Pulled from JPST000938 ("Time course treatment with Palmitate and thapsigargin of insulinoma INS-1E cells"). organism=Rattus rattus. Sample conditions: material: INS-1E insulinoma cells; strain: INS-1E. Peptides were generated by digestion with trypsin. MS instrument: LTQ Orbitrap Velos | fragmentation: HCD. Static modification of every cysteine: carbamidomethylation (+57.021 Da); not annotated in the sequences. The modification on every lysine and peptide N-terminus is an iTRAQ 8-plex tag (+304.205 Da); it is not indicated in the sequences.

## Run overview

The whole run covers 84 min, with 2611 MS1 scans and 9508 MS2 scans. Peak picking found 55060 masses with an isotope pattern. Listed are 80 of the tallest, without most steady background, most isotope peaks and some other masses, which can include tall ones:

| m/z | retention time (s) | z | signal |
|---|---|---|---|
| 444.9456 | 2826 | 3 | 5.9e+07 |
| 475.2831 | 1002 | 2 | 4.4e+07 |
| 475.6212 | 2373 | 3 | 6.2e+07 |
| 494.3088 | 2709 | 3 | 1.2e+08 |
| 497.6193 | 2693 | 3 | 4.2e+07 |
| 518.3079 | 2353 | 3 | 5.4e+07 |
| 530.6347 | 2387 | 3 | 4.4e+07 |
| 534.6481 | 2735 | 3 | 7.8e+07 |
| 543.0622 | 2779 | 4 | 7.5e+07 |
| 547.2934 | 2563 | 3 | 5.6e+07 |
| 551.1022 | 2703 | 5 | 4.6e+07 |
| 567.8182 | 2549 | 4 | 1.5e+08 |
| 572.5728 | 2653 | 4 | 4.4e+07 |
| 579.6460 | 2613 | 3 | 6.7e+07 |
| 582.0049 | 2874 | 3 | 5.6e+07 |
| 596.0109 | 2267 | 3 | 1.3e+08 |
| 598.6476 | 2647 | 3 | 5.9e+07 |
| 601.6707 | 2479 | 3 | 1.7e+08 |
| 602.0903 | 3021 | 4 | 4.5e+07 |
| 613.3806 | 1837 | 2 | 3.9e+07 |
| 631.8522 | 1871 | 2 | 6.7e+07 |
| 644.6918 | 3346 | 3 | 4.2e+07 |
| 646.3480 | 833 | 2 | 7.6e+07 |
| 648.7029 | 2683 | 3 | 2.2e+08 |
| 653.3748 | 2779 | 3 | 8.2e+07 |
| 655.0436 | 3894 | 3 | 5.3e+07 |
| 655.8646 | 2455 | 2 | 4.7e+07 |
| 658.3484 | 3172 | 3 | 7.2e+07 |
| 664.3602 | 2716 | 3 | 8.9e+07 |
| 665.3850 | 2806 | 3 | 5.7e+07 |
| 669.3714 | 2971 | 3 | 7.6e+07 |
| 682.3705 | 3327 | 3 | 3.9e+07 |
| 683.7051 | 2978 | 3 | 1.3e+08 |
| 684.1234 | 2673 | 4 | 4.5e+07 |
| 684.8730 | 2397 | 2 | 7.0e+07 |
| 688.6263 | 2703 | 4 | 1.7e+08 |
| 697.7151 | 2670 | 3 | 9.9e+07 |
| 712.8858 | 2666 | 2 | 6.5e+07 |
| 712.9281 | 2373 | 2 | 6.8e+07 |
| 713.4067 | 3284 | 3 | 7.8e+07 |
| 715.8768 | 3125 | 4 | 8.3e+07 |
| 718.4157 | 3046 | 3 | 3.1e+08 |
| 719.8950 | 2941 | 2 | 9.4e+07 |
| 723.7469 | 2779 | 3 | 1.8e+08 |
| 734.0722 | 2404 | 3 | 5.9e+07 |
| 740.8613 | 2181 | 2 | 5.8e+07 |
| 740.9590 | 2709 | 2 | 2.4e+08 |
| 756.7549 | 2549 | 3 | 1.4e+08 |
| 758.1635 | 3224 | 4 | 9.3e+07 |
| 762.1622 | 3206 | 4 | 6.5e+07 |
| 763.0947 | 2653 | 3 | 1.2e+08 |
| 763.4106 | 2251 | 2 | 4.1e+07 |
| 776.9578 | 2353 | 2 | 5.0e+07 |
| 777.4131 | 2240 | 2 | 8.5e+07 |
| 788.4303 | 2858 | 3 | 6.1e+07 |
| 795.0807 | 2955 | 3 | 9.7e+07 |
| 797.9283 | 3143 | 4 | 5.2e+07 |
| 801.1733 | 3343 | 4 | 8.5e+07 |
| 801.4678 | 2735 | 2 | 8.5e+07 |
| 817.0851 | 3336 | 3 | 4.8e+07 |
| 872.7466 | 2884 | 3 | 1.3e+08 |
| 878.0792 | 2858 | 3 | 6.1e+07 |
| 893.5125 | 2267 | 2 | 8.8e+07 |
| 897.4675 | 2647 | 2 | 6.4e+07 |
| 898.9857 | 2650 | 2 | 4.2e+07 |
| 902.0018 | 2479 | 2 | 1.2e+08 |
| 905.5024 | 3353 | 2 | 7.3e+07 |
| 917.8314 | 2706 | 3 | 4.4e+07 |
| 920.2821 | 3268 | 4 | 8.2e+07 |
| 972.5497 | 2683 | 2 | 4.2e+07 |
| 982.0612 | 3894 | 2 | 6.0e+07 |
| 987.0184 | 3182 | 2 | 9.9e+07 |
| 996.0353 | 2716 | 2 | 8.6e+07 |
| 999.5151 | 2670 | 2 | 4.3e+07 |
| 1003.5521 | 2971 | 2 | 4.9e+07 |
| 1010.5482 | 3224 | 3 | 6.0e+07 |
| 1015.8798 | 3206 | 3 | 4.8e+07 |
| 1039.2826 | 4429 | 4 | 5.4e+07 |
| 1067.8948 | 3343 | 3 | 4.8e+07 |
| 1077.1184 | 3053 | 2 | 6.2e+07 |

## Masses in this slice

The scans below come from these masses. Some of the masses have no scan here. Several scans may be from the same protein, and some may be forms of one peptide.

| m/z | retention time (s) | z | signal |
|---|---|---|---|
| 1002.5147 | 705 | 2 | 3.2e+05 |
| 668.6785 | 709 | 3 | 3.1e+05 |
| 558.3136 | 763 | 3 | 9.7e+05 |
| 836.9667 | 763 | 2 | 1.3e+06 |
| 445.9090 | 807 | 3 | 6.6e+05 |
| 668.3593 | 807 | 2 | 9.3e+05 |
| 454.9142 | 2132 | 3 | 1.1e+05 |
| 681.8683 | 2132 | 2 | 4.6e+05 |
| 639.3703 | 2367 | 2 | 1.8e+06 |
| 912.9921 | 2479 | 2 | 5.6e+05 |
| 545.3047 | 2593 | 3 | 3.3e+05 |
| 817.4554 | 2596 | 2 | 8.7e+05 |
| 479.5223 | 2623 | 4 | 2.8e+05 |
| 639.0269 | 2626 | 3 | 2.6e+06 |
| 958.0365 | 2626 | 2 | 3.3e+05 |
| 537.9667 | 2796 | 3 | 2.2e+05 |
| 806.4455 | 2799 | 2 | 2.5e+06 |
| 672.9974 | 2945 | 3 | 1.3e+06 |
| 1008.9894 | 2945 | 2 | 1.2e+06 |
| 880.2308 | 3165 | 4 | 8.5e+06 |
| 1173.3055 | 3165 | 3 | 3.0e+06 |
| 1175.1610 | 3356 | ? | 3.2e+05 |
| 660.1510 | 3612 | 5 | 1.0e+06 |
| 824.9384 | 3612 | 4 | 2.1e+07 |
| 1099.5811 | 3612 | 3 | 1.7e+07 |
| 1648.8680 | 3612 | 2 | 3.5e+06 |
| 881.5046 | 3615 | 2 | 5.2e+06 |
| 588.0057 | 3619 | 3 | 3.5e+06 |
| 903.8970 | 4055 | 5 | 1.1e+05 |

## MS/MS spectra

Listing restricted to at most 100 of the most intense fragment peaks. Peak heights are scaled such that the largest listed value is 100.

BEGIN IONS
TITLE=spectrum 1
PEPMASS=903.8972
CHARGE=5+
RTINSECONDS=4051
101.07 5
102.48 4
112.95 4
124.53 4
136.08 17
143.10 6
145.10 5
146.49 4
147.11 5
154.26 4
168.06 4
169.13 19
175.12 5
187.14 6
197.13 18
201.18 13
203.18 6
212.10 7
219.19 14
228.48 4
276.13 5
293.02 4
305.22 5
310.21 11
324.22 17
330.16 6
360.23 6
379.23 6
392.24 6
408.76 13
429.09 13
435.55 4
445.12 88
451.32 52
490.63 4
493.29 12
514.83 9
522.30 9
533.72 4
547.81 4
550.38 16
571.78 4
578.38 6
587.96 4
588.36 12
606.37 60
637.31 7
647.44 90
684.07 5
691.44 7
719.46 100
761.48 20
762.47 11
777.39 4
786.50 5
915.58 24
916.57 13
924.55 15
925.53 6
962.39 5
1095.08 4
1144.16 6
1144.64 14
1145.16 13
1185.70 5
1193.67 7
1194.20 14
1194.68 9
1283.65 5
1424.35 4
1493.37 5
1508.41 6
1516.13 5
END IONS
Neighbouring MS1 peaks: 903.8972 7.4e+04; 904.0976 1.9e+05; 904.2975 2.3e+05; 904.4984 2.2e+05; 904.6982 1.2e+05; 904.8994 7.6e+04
Suggested sequence: STLIPVLSSVQNLAHPPEVVLTDFQTLDGSQYNPVK [0.90]
Ions assigned: 101.07 -> Q immonium; 136.08 -> Y immonium; 169.13 -> PV-CO internal; 197.13 -> PV internal; 212.10 -> NP internal; 276.13 -> FQ internal; 305.22 -> whole tag; 310.21 -> IPV internal; 324.22 -> y3²⁺; 330.16 -> LTD internal; 392.24 -> b1; 451.32 -> y1; 493.29 -> b2; 522.30 -> PPEVV internal; 550.38 -> y2; 578.38 -> a3; 588.36 -> b3-H2O; 606.37 -> b3; 647.44 -> y3; 719.46 -> b4; 761.48 -> y4; 762.47 -> y4 13C; 915.58 -> b6; 916.57 -> b6 13C; 924.55 -> y5; 1144.16 -> b19²⁺; 1193.67 -> b20²⁺

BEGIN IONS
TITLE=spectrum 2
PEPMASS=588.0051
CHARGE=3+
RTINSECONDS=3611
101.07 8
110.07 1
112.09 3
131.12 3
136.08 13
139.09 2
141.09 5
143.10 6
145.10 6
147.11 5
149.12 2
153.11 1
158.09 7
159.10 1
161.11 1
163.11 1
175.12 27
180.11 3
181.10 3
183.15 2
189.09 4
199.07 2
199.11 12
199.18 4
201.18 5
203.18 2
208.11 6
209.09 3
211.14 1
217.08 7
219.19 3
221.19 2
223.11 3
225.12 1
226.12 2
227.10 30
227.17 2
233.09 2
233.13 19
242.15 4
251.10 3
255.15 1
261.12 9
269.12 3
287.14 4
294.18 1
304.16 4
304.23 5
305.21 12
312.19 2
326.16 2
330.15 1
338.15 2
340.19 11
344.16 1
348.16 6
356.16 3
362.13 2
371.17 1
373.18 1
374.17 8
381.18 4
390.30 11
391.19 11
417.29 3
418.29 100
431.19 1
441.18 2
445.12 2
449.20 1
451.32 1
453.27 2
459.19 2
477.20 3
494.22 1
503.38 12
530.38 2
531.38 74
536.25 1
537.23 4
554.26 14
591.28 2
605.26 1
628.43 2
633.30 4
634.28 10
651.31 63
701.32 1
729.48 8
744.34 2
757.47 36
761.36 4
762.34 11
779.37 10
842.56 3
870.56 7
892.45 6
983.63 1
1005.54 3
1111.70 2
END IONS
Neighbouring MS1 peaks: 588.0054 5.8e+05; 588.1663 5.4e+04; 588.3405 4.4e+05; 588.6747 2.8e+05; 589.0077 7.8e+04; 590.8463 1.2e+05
Suggested sequence: LLPELLQPYSER [0.99]
Ions assigned: 101.07 -> Q immonium; 112.09 -> R-NH3 immonium; 136.08 -> Y immonium; 158.09 -> y1-NH3; 175.12 -> y1; 183.15 -> LP-CO internal; 189.09 -> SE-CO internal; 199.07 -> SE-H2O internal; 199.11 -> PE-CO internal; 199.18 -> LL-CO internal; 209.09 -> PE-H2O internal; 211.14 -> LP internal; 217.08 -> SE internal; 223.11 -> YS-CO internal; 226.12 -> QP internal; 227.10 -> PE internal; 227.17 -> LL internal; 233.09 -> YS-H2O internal; 233.13 -> PY-CO internal; 242.15 -> LQ internal; 251.10 -> YS internal; 261.12 -> PY internal; 287.14 -> y2-NH3; 304.16 -> y2; 305.21 -> whole tag; 326.16 -> y5²⁺; 330.15 -> PYS-H2O internal; 340.19 -> LPE internal; 348.16 -> PYS internal; 373.18 -> y3-H2O; 374.17 -> y3-NH3; 381.18 -> y6-H2O²⁺; 390.30 -> a1; 391.19 -> y3; 418.29 -> b1; 453.27 -> LPEL internal; 477.20 -> PYSE internal; 503.38 -> a2; 531.38 -> b2; 536.25 -> y4-H2O; 537.23 -> y4-NH3; 554.26 -> y4; 628.43 -> b3; 633.30 -> y5-H2O; 634.28 -> y5-NH3; 651.31 -> y5; 729.48 -> a4; 757.47 -> b4; 761.36 -> y6-H2O; 762.34 -> y6-NH3; 779.37 -> y6; 842.56 -> a5; 870.56 -> b5; 892.45 -> y7; 983.63 -> b6; 1005.54 -> y8; 1111.70 -> b7

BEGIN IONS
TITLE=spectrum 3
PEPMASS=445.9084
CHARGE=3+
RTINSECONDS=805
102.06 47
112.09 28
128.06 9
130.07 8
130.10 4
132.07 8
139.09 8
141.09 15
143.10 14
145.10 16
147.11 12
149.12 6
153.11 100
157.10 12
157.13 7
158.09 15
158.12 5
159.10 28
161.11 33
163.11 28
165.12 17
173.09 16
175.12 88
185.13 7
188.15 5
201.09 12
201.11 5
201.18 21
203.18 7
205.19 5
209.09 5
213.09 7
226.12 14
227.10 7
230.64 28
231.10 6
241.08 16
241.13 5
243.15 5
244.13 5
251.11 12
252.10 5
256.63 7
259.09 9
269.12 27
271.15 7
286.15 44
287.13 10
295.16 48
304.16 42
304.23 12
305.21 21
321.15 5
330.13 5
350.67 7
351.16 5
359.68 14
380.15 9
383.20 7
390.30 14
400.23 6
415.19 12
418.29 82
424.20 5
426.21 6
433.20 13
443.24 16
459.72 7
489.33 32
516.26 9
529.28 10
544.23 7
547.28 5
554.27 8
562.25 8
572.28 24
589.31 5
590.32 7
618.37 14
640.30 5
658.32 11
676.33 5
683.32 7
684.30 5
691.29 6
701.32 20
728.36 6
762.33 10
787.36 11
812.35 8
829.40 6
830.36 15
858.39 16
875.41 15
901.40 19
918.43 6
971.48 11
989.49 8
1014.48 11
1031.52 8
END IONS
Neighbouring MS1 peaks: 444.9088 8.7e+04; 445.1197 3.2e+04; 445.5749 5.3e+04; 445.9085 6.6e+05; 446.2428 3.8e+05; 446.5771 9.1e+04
Suggested sequence: LAEEERER [0.99]
Ions assigned: 102.06 -> E immonium; 112.09 -> R-NH3 immonium; 158.09 -> y1-NH3; 175.12 -> y1; 230.64 -> y3²⁺; 286.15 -> y2-H2O; 287.13 -> y2-NH3; 295.16 -> y4²⁺; 304.16 -> y2; 305.21 -> whole tag; 330.13 -> AEE internal; 350.67 -> y5-H2O²⁺; 351.16 -> y5-NH3²⁺; 359.68 -> y5²⁺; 390.30 -> a1; 415.19 -> y6-H2O²⁺; 418.29 -> b1; 424.20 -> y6²⁺; 443.24 -> y3-NH3; 459.72 -> y7²⁺; 489.33 -> b2; 544.23 -> EEER internal; 572.28 -> y4-NH3; 589.31 -> y4; 618.37 -> b3; 701.32 -> y5-NH3; 830.36 -> y6-NH3; 901.40 -> y7-NH3; 918.43 -> y7

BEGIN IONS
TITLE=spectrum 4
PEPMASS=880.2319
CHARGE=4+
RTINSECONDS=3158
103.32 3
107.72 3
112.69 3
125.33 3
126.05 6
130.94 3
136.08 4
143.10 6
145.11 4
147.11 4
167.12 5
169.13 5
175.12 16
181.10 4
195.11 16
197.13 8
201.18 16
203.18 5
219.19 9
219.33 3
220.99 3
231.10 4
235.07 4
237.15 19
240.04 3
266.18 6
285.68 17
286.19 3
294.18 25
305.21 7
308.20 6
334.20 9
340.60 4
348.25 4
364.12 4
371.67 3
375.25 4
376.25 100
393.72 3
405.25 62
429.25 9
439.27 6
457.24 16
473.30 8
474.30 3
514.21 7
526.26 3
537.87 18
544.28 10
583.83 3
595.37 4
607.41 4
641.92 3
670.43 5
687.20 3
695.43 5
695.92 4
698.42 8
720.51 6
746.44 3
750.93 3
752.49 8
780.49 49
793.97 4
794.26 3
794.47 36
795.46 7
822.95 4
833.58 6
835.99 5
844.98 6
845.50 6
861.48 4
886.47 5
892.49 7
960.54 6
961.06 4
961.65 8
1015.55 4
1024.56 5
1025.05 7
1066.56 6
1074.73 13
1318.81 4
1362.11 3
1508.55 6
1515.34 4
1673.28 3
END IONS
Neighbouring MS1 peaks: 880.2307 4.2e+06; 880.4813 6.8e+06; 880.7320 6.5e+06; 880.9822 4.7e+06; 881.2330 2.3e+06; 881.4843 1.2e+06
Suggested sequence: APPPLPPVYSM(ox)ETETPTAEDIQLLKR [0.99]
Ions assigned: 136.08 -> Y immonium; 175.12 -> y1; 294.18 -> PPV internal; 305.21 -> whole tag; 308.20 -> PPL internal; 348.25 -> a1; 364.12 -> SM(ox)E internal; 376.25 -> b1; 405.25 -> PPPL internal; 457.24 -> PPVY internal; 473.30 -> b2; 474.30 -> b2 13C; 514.21 -> PTAED internal; 537.87 -> y6²⁺; 544.28 -> PPVYS internal; 595.37 -> y7²⁺; 607.41 -> y2; 695.43 -> y9²⁺; 720.51 -> y3; 752.49 -> a5; 780.49 -> b5; 794.47 -> y11²⁺; 833.58 -> y4; 835.99 -> y12-H2O²⁺; 844.98 -> y12²⁺; 845.50 -> y12²⁺ 13C; 961.65 -> y5; 1015.55 -> y15-H2O²⁺; 1024.56 -> y15²⁺; 1074.73 -> y6; 1318.81 -> y8

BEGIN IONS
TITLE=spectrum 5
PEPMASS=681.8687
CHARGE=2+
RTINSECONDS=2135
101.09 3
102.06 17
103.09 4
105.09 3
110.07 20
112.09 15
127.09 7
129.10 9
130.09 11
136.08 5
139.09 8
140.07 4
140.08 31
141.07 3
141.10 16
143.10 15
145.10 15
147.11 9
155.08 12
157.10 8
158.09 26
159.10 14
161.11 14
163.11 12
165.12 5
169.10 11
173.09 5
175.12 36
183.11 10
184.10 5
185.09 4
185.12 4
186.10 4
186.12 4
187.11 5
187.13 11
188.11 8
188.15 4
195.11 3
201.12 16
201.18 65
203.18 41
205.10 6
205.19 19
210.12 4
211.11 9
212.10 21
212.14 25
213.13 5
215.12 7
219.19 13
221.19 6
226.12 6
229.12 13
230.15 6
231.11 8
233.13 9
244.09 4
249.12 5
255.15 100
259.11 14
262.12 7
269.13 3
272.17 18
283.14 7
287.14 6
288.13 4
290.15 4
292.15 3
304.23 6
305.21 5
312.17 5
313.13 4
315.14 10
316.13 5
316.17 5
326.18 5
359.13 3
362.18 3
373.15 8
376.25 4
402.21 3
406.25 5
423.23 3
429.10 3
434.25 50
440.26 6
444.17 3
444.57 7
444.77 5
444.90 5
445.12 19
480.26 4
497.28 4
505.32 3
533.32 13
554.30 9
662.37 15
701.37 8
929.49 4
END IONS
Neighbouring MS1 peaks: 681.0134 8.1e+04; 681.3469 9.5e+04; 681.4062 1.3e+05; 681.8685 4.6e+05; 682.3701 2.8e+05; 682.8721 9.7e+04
Suggested sequence: EVEFGGPAPR [0.99]
Ions assigned: 102.06 -> E immonium; 112.09 -> R-NH3 immonium; 158.09 -> y1-NH3; 175.12 -> y1; 212.10 -> GGP internal; 226.12 -> GPA internal; 255.15 -> y2-NH3; 262.12 -> FGG internal; 272.17 -> y2; 283.14 -> GGPA internal; 305.21 -> whole tag; 326.18 -> y3-NH3; 406.25 -> a1; 423.23 -> y4-NH3; 434.25 -> b1; 440.26 -> y4; 480.26 -> y5-NH3; 497.28 -> y5; 505.32 -> a2; 533.32 -> b2; 554.30 -> y6; 662.37 -> b3; 701.37 -> y7; 929.49 -> y9

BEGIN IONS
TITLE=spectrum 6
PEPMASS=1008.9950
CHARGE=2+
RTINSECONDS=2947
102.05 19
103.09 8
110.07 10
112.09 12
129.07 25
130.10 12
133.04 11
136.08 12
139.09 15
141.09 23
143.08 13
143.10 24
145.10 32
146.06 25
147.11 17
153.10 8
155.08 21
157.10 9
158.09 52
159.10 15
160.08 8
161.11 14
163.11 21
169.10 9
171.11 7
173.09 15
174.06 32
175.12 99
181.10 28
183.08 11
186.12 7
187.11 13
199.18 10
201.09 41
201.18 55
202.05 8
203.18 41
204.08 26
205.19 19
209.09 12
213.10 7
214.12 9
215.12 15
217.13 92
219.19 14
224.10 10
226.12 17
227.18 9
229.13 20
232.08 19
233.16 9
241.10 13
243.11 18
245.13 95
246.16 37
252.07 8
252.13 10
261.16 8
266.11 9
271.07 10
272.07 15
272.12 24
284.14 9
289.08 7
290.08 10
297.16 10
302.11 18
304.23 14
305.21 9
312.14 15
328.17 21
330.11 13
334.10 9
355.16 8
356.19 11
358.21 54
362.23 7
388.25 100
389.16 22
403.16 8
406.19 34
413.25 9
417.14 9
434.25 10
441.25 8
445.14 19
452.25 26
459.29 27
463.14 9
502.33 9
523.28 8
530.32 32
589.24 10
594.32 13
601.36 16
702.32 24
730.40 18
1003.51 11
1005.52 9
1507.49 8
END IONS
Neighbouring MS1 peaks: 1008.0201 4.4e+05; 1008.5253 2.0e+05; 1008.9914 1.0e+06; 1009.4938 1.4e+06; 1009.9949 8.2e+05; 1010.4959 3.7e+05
Suggested sequence: M(ox)AAAEAM(ox)PFLLECAR [0.99]
Ions assigned: 102.05 -> E immonium; 112.09 -> R-NH3 immonium; 133.04 -> C(cam) immonium; 158.09 -> y1-NH3; 175.12 -> y1; 229.13 -> y2-NH3; 246.16 -> y2; 305.21 -> whole tag; 389.16 -> y3-NH3; 406.19 -> y3; 452.25 -> b1; 459.29 -> b2-CH4SO; 523.28 -> b2; 530.32 -> b3-CH4SO; 594.32 -> b3; 601.36 -> b4-CH4SO; 730.40 -> b5-CH4SO; 1005.52 -> y8

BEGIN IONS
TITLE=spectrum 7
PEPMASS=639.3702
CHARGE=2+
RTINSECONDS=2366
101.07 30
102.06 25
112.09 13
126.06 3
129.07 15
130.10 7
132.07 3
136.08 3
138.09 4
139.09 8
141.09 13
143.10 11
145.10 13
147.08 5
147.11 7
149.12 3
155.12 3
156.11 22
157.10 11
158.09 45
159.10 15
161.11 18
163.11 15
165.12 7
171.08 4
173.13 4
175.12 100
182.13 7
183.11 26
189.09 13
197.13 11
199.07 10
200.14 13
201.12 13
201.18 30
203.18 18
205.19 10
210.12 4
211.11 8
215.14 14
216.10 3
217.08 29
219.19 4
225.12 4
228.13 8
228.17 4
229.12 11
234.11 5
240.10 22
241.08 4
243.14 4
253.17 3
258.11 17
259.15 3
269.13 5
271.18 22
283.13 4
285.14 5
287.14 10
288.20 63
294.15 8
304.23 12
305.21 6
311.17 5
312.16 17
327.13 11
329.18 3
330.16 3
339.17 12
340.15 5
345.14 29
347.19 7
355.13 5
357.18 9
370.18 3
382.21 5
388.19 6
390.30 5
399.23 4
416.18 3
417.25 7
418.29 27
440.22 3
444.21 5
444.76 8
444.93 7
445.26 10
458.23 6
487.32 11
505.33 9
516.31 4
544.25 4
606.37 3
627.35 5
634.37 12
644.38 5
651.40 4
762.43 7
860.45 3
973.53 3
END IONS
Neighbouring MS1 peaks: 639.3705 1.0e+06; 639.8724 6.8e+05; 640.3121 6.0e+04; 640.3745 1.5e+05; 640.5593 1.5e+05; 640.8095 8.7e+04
Suggested sequence: LSEQVELR [0.95]
Ions assigned: 101.07 -> Q immonium; 102.06 -> E immonium; 112.09 -> R-NH3 immonium; 158.09 -> y1-NH3; 175.12 -> y1; 271.18 -> y2-NH3; 288.20 -> y2; 305.21 -> whole tag; 327.13 -> SEQ-H2O internal; 339.17 -> EQV-H2O internal; 345.14 -> SEQ internal; 357.18 -> EQV internal; 390.30 -> a1; 399.23 -> y3-H2O; 417.25 -> y3; 418.29 -> b1; 444.21 -> SEQV internal; 487.32 -> b2-H2O; 505.33 -> b2; 516.31 -> y4; 606.37 -> a3; 627.35 -> y5-NH3; 634.37 -> b3; 644.38 -> y5; 762.43 -> b4; 860.45 -> y7

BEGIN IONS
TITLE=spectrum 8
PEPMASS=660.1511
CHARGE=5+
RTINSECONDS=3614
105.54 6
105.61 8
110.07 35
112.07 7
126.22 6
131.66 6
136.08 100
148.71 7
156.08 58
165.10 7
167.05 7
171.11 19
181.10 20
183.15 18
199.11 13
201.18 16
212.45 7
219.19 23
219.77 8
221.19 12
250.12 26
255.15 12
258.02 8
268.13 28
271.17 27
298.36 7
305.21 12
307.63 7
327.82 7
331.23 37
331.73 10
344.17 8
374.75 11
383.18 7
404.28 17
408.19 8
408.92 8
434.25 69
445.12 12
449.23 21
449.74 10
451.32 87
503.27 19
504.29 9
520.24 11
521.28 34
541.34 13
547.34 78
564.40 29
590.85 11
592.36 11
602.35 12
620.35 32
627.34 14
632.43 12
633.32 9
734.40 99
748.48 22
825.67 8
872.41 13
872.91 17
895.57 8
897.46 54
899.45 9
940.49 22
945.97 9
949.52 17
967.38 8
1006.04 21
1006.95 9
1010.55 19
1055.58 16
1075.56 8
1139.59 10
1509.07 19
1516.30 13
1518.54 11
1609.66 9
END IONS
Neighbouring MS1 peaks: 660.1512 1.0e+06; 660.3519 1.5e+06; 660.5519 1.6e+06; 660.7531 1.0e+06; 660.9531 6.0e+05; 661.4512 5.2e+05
Suggested sequence: ESVNYLESQQNM(ox)FLIPTSFSPLK [0.99]
Ions assigned: 136.08 -> Y immonium; 171.11 -> PT-CO internal; 181.10 -> PT-H2O internal; 199.11 -> PT internal; 305.21 -> whole tag; 331.23 -> y3²⁺; 331.73 -> y3²⁺ 13C; 408.19 -> M(ox)FL internal; 434.25 -> b1; 451.32 -> y1; 503.27 -> b2-H2O; 504.29 -> b2-H2O 13C; 520.24 -> NYLE internal; 521.28 -> b2; 564.40 -> y2; 590.85 -> y8²⁺; 592.36 -> a3; 620.35 -> b3; 734.40 -> b4; 748.48 -> y4; 897.46 -> b5; 1010.55 -> b6; 1139.59 -> b7

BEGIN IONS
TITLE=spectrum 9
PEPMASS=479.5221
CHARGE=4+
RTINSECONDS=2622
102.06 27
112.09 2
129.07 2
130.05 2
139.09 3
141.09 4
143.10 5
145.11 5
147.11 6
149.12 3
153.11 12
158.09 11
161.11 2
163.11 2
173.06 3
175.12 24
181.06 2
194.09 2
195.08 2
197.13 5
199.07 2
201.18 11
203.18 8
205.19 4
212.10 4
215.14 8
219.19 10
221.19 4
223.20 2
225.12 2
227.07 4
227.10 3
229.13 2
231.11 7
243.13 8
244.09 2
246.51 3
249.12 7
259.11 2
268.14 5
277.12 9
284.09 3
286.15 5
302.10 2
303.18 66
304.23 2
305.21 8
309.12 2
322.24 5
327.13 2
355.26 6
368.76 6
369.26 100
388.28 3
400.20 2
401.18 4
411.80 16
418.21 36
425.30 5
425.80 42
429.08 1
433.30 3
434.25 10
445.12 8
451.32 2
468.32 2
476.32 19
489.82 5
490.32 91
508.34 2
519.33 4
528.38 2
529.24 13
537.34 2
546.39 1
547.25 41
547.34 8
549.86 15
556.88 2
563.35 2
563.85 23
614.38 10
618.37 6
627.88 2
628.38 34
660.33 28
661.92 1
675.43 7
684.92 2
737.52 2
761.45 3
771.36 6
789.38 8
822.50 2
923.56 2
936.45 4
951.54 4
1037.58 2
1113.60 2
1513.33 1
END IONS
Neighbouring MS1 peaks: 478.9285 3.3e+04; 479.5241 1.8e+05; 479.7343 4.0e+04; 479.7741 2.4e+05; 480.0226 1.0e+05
Suggested sequence: KLEFELEDGAR [0.99]
Ions assigned: 102.06 -> E immonium; 112.09 -> R-NH3 immonium; 129.07 -> GA internal; 158.09 -> y1-NH3; 173.06 -> DG internal; 175.12 -> y1; 215.14 -> LE-CO internal; 225.12 -> LE-H2O internal; 229.13 -> y2-NH3; 243.13 -> LE internal; 244.09 -> DGA internal; 249.12 -> EF-CO internal; 259.11 -> EF-H2O internal; 277.12 -> EF internal; 284.09 -> EDG-H2O internal; 286.15 -> y3-NH3; 302.10 -> EDG internal; 303.18 -> y3; 305.21 -> whole tag; 369.26 -> b1²⁺; 400.20 -> y4-H2O; 401.18 -> y4-NH3; 418.21 -> y4; 425.80 -> b2²⁺; 490.32 -> b3²⁺; 529.24 -> y5-H2O; 547.25 -> y5; 563.85 -> b4²⁺; 628.38 -> b5²⁺; 660.33 -> y6; 684.92 -> b6²⁺; 737.52 -> b1; 771.36 -> y7-H2O; 789.38 -> y7; 936.45 -> y8

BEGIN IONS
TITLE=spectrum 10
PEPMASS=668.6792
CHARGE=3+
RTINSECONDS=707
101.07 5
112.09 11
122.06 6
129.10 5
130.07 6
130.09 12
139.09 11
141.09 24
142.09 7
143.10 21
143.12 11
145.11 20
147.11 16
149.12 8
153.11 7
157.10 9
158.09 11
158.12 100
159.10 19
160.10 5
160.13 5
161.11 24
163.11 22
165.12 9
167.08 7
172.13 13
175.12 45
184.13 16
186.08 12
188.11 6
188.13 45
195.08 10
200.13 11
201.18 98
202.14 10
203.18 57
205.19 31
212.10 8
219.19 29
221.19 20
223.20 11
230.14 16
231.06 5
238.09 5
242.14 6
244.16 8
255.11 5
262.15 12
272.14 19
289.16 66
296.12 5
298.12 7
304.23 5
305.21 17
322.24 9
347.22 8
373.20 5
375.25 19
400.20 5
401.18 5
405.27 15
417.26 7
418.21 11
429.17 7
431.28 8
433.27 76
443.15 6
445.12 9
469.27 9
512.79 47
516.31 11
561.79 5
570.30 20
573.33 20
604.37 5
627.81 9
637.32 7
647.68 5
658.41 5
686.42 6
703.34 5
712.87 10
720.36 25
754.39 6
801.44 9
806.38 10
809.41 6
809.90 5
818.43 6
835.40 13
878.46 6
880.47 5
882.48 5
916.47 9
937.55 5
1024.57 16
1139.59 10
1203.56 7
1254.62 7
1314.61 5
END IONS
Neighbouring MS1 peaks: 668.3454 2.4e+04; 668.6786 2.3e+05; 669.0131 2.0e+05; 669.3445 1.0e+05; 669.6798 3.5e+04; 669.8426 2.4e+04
Suggested sequence: QM(ox)GIDDSSKENR [0.99]
Ions assigned: 101.07 -> Q immonium; 112.09 -> R-NH3 immonium; 158.09 -> y1-NH3; 175.12 -> y1; 272.14 -> y2-NH3; 289.16 -> y2; 305.21 -> whole tag; 400.20 -> y3-H2O; 401.18 -> y3-NH3; 405.27 -> a1; 418.21 -> y3; 433.27 -> b1; 469.27 -> y5²⁺; 512.79 -> y6²⁺; 516.31 -> b2-CH4SO; 561.79 -> y7-NH3²⁺; 570.30 -> y7²⁺; 573.33 -> b3-CH4SO; 627.81 -> y8²⁺; 637.32 -> b3; 686.42 -> b4-CH4SO; 712.87 -> y10²⁺; 801.44 -> b5-CH4SO; 916.47 -> b6-CH4SO; 937.55 -> y5; 1024.57 -> y6; 1139.59 -> y7; 1254.62 -> y8

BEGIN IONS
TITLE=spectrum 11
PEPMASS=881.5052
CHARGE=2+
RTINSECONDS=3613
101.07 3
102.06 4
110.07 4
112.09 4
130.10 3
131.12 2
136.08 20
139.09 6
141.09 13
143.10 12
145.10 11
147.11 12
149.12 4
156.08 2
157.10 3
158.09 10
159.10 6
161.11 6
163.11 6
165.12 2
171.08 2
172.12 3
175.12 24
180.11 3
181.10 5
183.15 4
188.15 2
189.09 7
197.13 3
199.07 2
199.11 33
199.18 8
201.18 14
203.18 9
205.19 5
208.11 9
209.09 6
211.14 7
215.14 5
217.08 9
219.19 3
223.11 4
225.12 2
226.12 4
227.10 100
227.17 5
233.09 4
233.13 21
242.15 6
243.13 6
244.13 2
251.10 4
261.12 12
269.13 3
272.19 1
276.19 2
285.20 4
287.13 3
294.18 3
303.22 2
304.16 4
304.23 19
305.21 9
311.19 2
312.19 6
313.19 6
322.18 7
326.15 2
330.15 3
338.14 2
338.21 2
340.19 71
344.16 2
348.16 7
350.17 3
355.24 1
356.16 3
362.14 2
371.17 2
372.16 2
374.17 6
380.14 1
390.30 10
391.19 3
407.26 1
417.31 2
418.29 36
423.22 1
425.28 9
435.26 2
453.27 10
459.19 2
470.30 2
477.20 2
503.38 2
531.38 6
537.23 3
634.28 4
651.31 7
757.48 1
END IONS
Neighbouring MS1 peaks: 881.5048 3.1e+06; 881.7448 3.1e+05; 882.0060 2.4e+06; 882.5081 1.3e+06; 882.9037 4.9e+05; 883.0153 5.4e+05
Same neutral mass as scan 2, at another charge and at about the same time. The peaks in common include that scan's b1, b2, b4, y1, y2, y3 and y5.
Suggested sequence: LLPELLQPYSER [0.99]
Ions assigned: 101.07 -> Q immonium; 102.06 -> E immonium; 112.09 -> R-NH3 immonium; 136.08 -> Y immonium; 158.09 -> y1-NH3; 175.12 -> y1; 287.13 -> y2-NH3; 304.16 -> y2; 305.21 -> whole tag; 374.17 -> y3-NH3; 390.30 -> a1; 391.19 -> y3; 418.29 -> b1; 503.38 -> a2; 531.38 -> b2; 537.23 -> y4-NH3; 634.28 -> y5-NH3; 651.31 -> y5; 757.48 -> b4

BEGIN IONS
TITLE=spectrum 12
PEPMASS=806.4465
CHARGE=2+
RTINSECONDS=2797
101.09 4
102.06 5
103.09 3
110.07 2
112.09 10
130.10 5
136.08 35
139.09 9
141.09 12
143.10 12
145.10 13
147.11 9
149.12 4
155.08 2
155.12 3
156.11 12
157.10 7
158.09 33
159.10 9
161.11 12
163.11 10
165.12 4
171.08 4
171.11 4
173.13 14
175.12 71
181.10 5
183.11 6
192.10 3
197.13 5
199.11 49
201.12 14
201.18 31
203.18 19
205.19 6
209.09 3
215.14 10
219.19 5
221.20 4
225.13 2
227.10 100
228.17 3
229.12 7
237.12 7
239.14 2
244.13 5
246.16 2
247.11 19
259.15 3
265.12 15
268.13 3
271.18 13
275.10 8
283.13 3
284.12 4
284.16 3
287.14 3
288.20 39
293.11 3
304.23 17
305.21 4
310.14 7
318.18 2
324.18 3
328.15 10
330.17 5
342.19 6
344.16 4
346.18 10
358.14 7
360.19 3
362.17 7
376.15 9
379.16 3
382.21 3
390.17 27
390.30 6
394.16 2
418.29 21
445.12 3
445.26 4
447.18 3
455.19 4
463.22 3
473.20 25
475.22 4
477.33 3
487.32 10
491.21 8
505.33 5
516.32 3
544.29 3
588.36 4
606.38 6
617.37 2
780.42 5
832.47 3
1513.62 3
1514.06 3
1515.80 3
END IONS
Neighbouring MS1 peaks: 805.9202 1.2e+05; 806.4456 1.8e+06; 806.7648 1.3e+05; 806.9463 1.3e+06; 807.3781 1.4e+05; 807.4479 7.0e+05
Suggested sequence: LSTPEYTVELR [0.99]
Ions assigned: 102.06 -> E immonium; 112.09 -> R-NH3 immonium; 136.08 -> Y immonium; 158.09 -> y1-NH3; 175.12 -> y1; 271.18 -> y2-NH3; 288.20 -> y2; 310.14 -> TPE-H2O internal; 328.15 -> TPE internal; 330.17 -> TVE internal; 376.15 -> EYT-H2O internal; 382.21 -> y6-NH3²⁺; 390.17 -> PEY internal; 390.30 -> a1; 394.16 -> EYT internal; 418.29 -> b1; 477.33 -> a2; 487.32 -> b2-H2O; 491.21 -> TPEY internal; 505.33 -> b2; 516.32 -> y4; 588.36 -> b3-H2O; 606.38 -> b3; 617.37 -> y5; 780.42 -> y6; 832.47 -> b5

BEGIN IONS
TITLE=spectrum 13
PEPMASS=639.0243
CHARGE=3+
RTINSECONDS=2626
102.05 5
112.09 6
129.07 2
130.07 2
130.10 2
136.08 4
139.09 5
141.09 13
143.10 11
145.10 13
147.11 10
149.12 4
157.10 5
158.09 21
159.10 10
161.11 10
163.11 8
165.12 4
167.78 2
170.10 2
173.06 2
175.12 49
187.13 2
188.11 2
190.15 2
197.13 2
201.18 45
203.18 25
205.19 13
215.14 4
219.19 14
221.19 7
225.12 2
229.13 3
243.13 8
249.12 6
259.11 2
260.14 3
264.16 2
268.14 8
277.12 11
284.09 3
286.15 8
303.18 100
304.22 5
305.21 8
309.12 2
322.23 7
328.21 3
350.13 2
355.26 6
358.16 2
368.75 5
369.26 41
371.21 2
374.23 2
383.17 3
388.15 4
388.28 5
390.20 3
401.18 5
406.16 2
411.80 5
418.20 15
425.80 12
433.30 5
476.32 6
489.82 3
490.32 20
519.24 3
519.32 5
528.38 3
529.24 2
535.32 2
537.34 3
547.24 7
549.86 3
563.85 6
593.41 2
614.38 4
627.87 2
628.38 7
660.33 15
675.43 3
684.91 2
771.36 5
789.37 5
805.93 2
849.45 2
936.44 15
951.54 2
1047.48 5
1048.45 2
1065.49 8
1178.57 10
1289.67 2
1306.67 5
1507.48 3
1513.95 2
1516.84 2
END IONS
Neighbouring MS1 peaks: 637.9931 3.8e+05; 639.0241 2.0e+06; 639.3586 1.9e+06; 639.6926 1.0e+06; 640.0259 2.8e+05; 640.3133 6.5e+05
The same neutral mass as scan 9, in a different charge state and at about the same time. Recurring here: that scan's b6²⁺, y1, y3, y4, y5, y6, y7 and y8.
Suggested sequence: KLEFELEDGAR [0.90]
Ions assigned: 102.05 -> E immonium; 112.09 -> R-NH3 immonium; 129.07 -> GA internal; 158.09 -> y1-NH3; 173.06 -> DG internal; 175.12 -> y1; 215.14 -> LE-CO internal; 225.12 -> LE-H2O internal; 229.13 -> y2-NH3; 243.13 -> LE internal; 249.12 -> EF-CO internal; 259.11 -> EF-H2O internal; 277.12 -> EF internal; 286.15 -> y3-NH3; 303.18 -> y3; 305.21 -> whole tag; 358.16 -> LED internal; 369.26 -> b1²⁺; 388.15 -> EFE-H2O internal; 390.20 -> LEF internal; 401.18 -> y4-NH3; 406.16 -> EFE internal; 418.20 -> y4; 425.80 -> b2²⁺; 490.32 -> b3²⁺; 519.24 -> LEFE internal; 529.24 -> y5-H2O; 547.24 -> y5; 563.85 -> b4²⁺; 628.38 -> b5²⁺; 660.33 -> y6; 684.91 -> b6²⁺; 771.36 -> y7-H2O; 789.37 -> y7; 936.44 -> y8; 1047.48 -> y9-H2O; 1048.45 -> y9-NH3; 1065.49 -> y9; 1178.57 -> y10

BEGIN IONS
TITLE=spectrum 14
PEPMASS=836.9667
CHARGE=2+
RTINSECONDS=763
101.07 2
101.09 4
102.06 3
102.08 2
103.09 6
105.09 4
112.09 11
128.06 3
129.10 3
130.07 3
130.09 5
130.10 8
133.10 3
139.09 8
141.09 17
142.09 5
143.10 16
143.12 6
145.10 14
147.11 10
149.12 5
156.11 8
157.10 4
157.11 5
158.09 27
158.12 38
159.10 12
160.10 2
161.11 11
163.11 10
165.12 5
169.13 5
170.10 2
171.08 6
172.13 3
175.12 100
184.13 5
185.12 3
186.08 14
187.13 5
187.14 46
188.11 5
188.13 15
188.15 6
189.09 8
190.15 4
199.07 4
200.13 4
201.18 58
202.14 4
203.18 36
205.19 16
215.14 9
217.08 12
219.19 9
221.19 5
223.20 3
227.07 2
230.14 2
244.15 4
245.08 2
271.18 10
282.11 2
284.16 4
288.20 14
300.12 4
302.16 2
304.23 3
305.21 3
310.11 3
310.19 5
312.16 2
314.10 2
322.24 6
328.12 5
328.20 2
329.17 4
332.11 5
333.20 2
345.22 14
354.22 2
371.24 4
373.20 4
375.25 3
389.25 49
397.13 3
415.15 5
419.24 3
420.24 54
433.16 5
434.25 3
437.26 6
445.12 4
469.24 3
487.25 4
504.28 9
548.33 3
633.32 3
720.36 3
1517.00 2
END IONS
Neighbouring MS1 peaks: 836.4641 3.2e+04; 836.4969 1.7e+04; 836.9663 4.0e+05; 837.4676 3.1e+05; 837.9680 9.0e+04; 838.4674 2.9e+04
Suggested sequence: DKTSEDTIR [0.99]
Ions assigned: 102.06 -> E immonium; 112.09 -> R-NH3 immonium; 157.11 -> y1-H2O; 158.09 -> y1-NH3; 175.12 -> y1; 271.18 -> y2-NH3; 288.20 -> y2; 305.21 -> whole tag; 314.10 -> SED-H2O internal; 332.11 -> SED internal; 371.24 -> y3-H2O; 389.25 -> y3; 420.24 -> b1; 433.16 -> TSED internal; 487.25 -> y4-NH3; 504.28 -> y4; 633.32 -> y5; 720.36 -> y6

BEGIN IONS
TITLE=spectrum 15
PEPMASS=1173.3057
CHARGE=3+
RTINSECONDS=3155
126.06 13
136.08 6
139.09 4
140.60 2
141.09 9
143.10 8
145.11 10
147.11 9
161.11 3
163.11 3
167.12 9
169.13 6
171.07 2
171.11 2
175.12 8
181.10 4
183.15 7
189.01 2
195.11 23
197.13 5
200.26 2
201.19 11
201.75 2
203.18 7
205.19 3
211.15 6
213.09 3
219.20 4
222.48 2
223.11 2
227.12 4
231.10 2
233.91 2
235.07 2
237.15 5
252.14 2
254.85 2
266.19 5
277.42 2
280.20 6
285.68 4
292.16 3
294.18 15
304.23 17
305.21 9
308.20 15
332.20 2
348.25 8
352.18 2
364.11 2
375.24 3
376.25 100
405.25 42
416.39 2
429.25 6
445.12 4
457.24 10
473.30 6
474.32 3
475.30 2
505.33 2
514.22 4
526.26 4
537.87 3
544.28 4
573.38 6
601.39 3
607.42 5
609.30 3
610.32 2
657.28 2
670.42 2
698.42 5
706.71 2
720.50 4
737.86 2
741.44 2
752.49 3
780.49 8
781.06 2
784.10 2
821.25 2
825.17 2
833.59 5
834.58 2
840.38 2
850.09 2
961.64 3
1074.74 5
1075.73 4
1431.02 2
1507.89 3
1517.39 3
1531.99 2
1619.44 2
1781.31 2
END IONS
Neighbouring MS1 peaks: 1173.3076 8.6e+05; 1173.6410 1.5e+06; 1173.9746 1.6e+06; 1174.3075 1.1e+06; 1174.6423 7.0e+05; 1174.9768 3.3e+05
The same neutral mass as scan 4, at another charge and at about the same time. Recurring here: scan 4's b5, y1, y2, y3, y4, y5, y6 and y6²⁺.
Suggested sequence: APPPLPPVYSM(ox)ETETPTAEDIQLLKR [0.90]
Ions assigned: 136.08 -> Y immonium; 175.12 -> y1; 292.16 -> PPP internal; 294.18 -> PPV internal; 305.21 -> whole tag; 308.20 -> PPL internal; 348.25 -> a1; 364.11 -> SM(ox)E internal; 376.25 -> b1; 405.25 -> PPPL internal; 457.24 -> PPVY internal; 473.30 -> b2; 514.22 -> PTAED internal; 537.87 -> y6²⁺; 544.28 -> PPVYS internal; 607.42 -> y2; 720.50 -> y3; 752.49 -> a5; 780.49 -> b5; 833.59 -> y4; 961.64 -> y5; 1074.74 -> y6; 1075.73 -> y6 13C

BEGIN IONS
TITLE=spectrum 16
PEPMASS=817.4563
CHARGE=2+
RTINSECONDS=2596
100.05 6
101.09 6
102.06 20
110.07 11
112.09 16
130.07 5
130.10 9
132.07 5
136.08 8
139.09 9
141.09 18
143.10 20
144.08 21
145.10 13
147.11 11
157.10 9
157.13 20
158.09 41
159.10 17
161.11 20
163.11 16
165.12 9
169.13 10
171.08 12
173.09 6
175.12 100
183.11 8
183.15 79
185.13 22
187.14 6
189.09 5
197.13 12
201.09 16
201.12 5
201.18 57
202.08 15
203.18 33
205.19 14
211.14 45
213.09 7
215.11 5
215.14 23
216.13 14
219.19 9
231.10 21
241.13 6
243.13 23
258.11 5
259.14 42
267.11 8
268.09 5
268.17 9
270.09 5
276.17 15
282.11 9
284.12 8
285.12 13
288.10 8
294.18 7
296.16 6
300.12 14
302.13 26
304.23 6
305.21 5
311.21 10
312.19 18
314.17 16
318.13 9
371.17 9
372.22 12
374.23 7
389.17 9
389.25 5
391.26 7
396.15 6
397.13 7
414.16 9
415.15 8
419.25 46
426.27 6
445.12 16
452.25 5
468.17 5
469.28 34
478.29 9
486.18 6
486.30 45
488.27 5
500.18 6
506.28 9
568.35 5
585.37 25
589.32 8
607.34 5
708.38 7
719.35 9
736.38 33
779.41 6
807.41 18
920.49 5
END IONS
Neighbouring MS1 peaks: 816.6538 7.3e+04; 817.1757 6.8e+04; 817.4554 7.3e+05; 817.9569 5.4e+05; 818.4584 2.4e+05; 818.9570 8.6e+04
Suggested sequence: NSTEALEVPLTR [0.99]
Ions assigned: 102.06 -> E immonium; 112.09 -> R-NH3 immonium; 158.09 -> y1-NH3; 175.12 -> y1; 259.14 -> y2-NH3; 276.17 -> y2; 284.12 -> TEA-H2O internal; 294.18 -> PLT-H2O internal; 296.16 -> EAL-H2O internal; 300.12 -> STE-H2O internal; 302.13 -> TEA internal; 305.21 -> whole tag; 312.19 -> PLT internal; 314.17 -> EAL internal; 318.13 -> STE internal; 372.22 -> y3-NH3; 389.17 -> STEA internal; 389.25 -> y3; 391.26 -> a1; 419.25 -> b1; 469.28 -> y4-NH3; 478.29 -> a2; 486.30 -> y4; 488.27 -> b2-H2O; 506.28 -> b2; 568.35 -> y5-NH3; 585.37 -> y5; 589.32 -> b3-H2O; 607.34 -> b3; 708.38 -> a4; 719.35 -> b4-NH3; 736.38 -> b4; 779.41 -> a5; 807.41 -> b5; 920.49 -> b6

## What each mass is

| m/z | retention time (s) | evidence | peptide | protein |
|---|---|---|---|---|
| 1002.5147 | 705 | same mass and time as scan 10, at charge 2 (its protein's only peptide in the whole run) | QM(ox)GIDDSSKENR | Adcy6 (rests on one peptide) |
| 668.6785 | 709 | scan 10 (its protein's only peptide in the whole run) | QM(ox)GIDDSSKENR | Adcy6 (rests on one peptide) |
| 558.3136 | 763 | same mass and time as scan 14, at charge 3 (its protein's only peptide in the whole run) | DKTSEDTIR | Mrrf (rests on one peptide) |
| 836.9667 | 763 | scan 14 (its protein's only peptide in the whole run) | DKTSEDTIR | Mrrf (rests on one peptide) |
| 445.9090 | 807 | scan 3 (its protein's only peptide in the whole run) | LAEEERER | Map7 (rests on one peptide) |
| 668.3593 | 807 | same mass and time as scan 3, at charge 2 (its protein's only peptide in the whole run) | LAEEERER | Map7 (rests on one peptide) |
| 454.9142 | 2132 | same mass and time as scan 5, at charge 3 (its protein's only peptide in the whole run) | EVEFGGPAPR | Ylpm1 (rests on one peptide) |
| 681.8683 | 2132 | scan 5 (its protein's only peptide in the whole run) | EVEFGGPAPR | Ylpm1 (rests on one peptide) |
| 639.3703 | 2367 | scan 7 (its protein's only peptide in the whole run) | LSEQVELR | Pnpla2 (rests on one peptide) |
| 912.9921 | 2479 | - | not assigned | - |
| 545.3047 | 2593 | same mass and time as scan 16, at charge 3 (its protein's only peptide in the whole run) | NSTEALEVPLTR | Rlim (rests on one peptide) |
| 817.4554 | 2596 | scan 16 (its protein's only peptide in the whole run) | NSTEALEVPLTR | Rlim (rests on one peptide) |
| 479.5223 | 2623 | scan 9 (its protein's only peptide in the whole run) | KLEFELEDGAR | Atpsckmt (rests on one peptide) |
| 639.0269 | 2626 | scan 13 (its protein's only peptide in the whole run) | KLEFELEDGAR | Atpsckmt (rests on one peptide) |
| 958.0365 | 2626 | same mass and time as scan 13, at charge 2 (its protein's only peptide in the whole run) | KLEFELEDGAR | Atpsckmt (rests on one peptide) |
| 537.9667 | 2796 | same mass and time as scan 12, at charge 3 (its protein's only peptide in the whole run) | LSTPEYTVELR | Arhgap27 (rests on one peptide) |
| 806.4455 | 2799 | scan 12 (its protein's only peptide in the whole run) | LSTPEYTVELR | Arhgap27 (rests on one peptide) |
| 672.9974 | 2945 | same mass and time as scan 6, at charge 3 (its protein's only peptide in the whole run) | M(ox)AAAEAM(ox)PFLLECAR | Ranbp6 (rests on one peptide) |
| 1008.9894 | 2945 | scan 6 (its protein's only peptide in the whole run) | M(ox)AAAEAM(ox)PFLLECAR | Ranbp6 (rests on one peptide) |
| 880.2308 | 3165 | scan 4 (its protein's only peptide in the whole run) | APPPLPPVYSM(ox)ETETPTAEDIQLLKR | Ppp2r5d (rests on one peptide) |
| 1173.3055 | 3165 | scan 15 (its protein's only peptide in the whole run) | APPPLPPVYSM(ox)ETETPTAEDIQLLKR | Ppp2r5d (rests on one peptide) |
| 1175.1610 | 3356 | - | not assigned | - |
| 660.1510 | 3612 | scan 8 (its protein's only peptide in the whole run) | ESVNYLESQQNM(ox)FLIPTSFSPLK | Nipsnap3b (rests on one peptide) |
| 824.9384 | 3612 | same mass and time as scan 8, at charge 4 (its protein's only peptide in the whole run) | ESVNYLESQQNM(ox)FLIPTSFSPLK | Nipsnap3b (rests on one peptide) |
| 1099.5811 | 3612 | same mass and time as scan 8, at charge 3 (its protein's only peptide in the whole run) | ESVNYLESQQNM(ox)FLIPTSFSPLK | Nipsnap3b (rests on one peptide) |
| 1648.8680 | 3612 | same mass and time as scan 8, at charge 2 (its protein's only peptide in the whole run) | ESVNYLESQQNM(ox)FLIPTSFSPLK | Nipsnap3b (rests on one peptide) |
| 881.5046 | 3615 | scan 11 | LLPELLQPYSER | Coasy |
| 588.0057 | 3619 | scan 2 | LLPELLQPYSER | Coasy |
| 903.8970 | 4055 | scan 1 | STLIPVLSSVQNLAHPPEVVLTDFQTLDGSQYNPVK | Coasy |

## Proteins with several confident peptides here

- Scans 1, 2 and 11: 2 peptides of Bifunctional coenzyme A synthase (Coasy, Q5XIA5, Rattus norvegicus). These scans cover residues 94-129 and 235-246 of its 563 residues.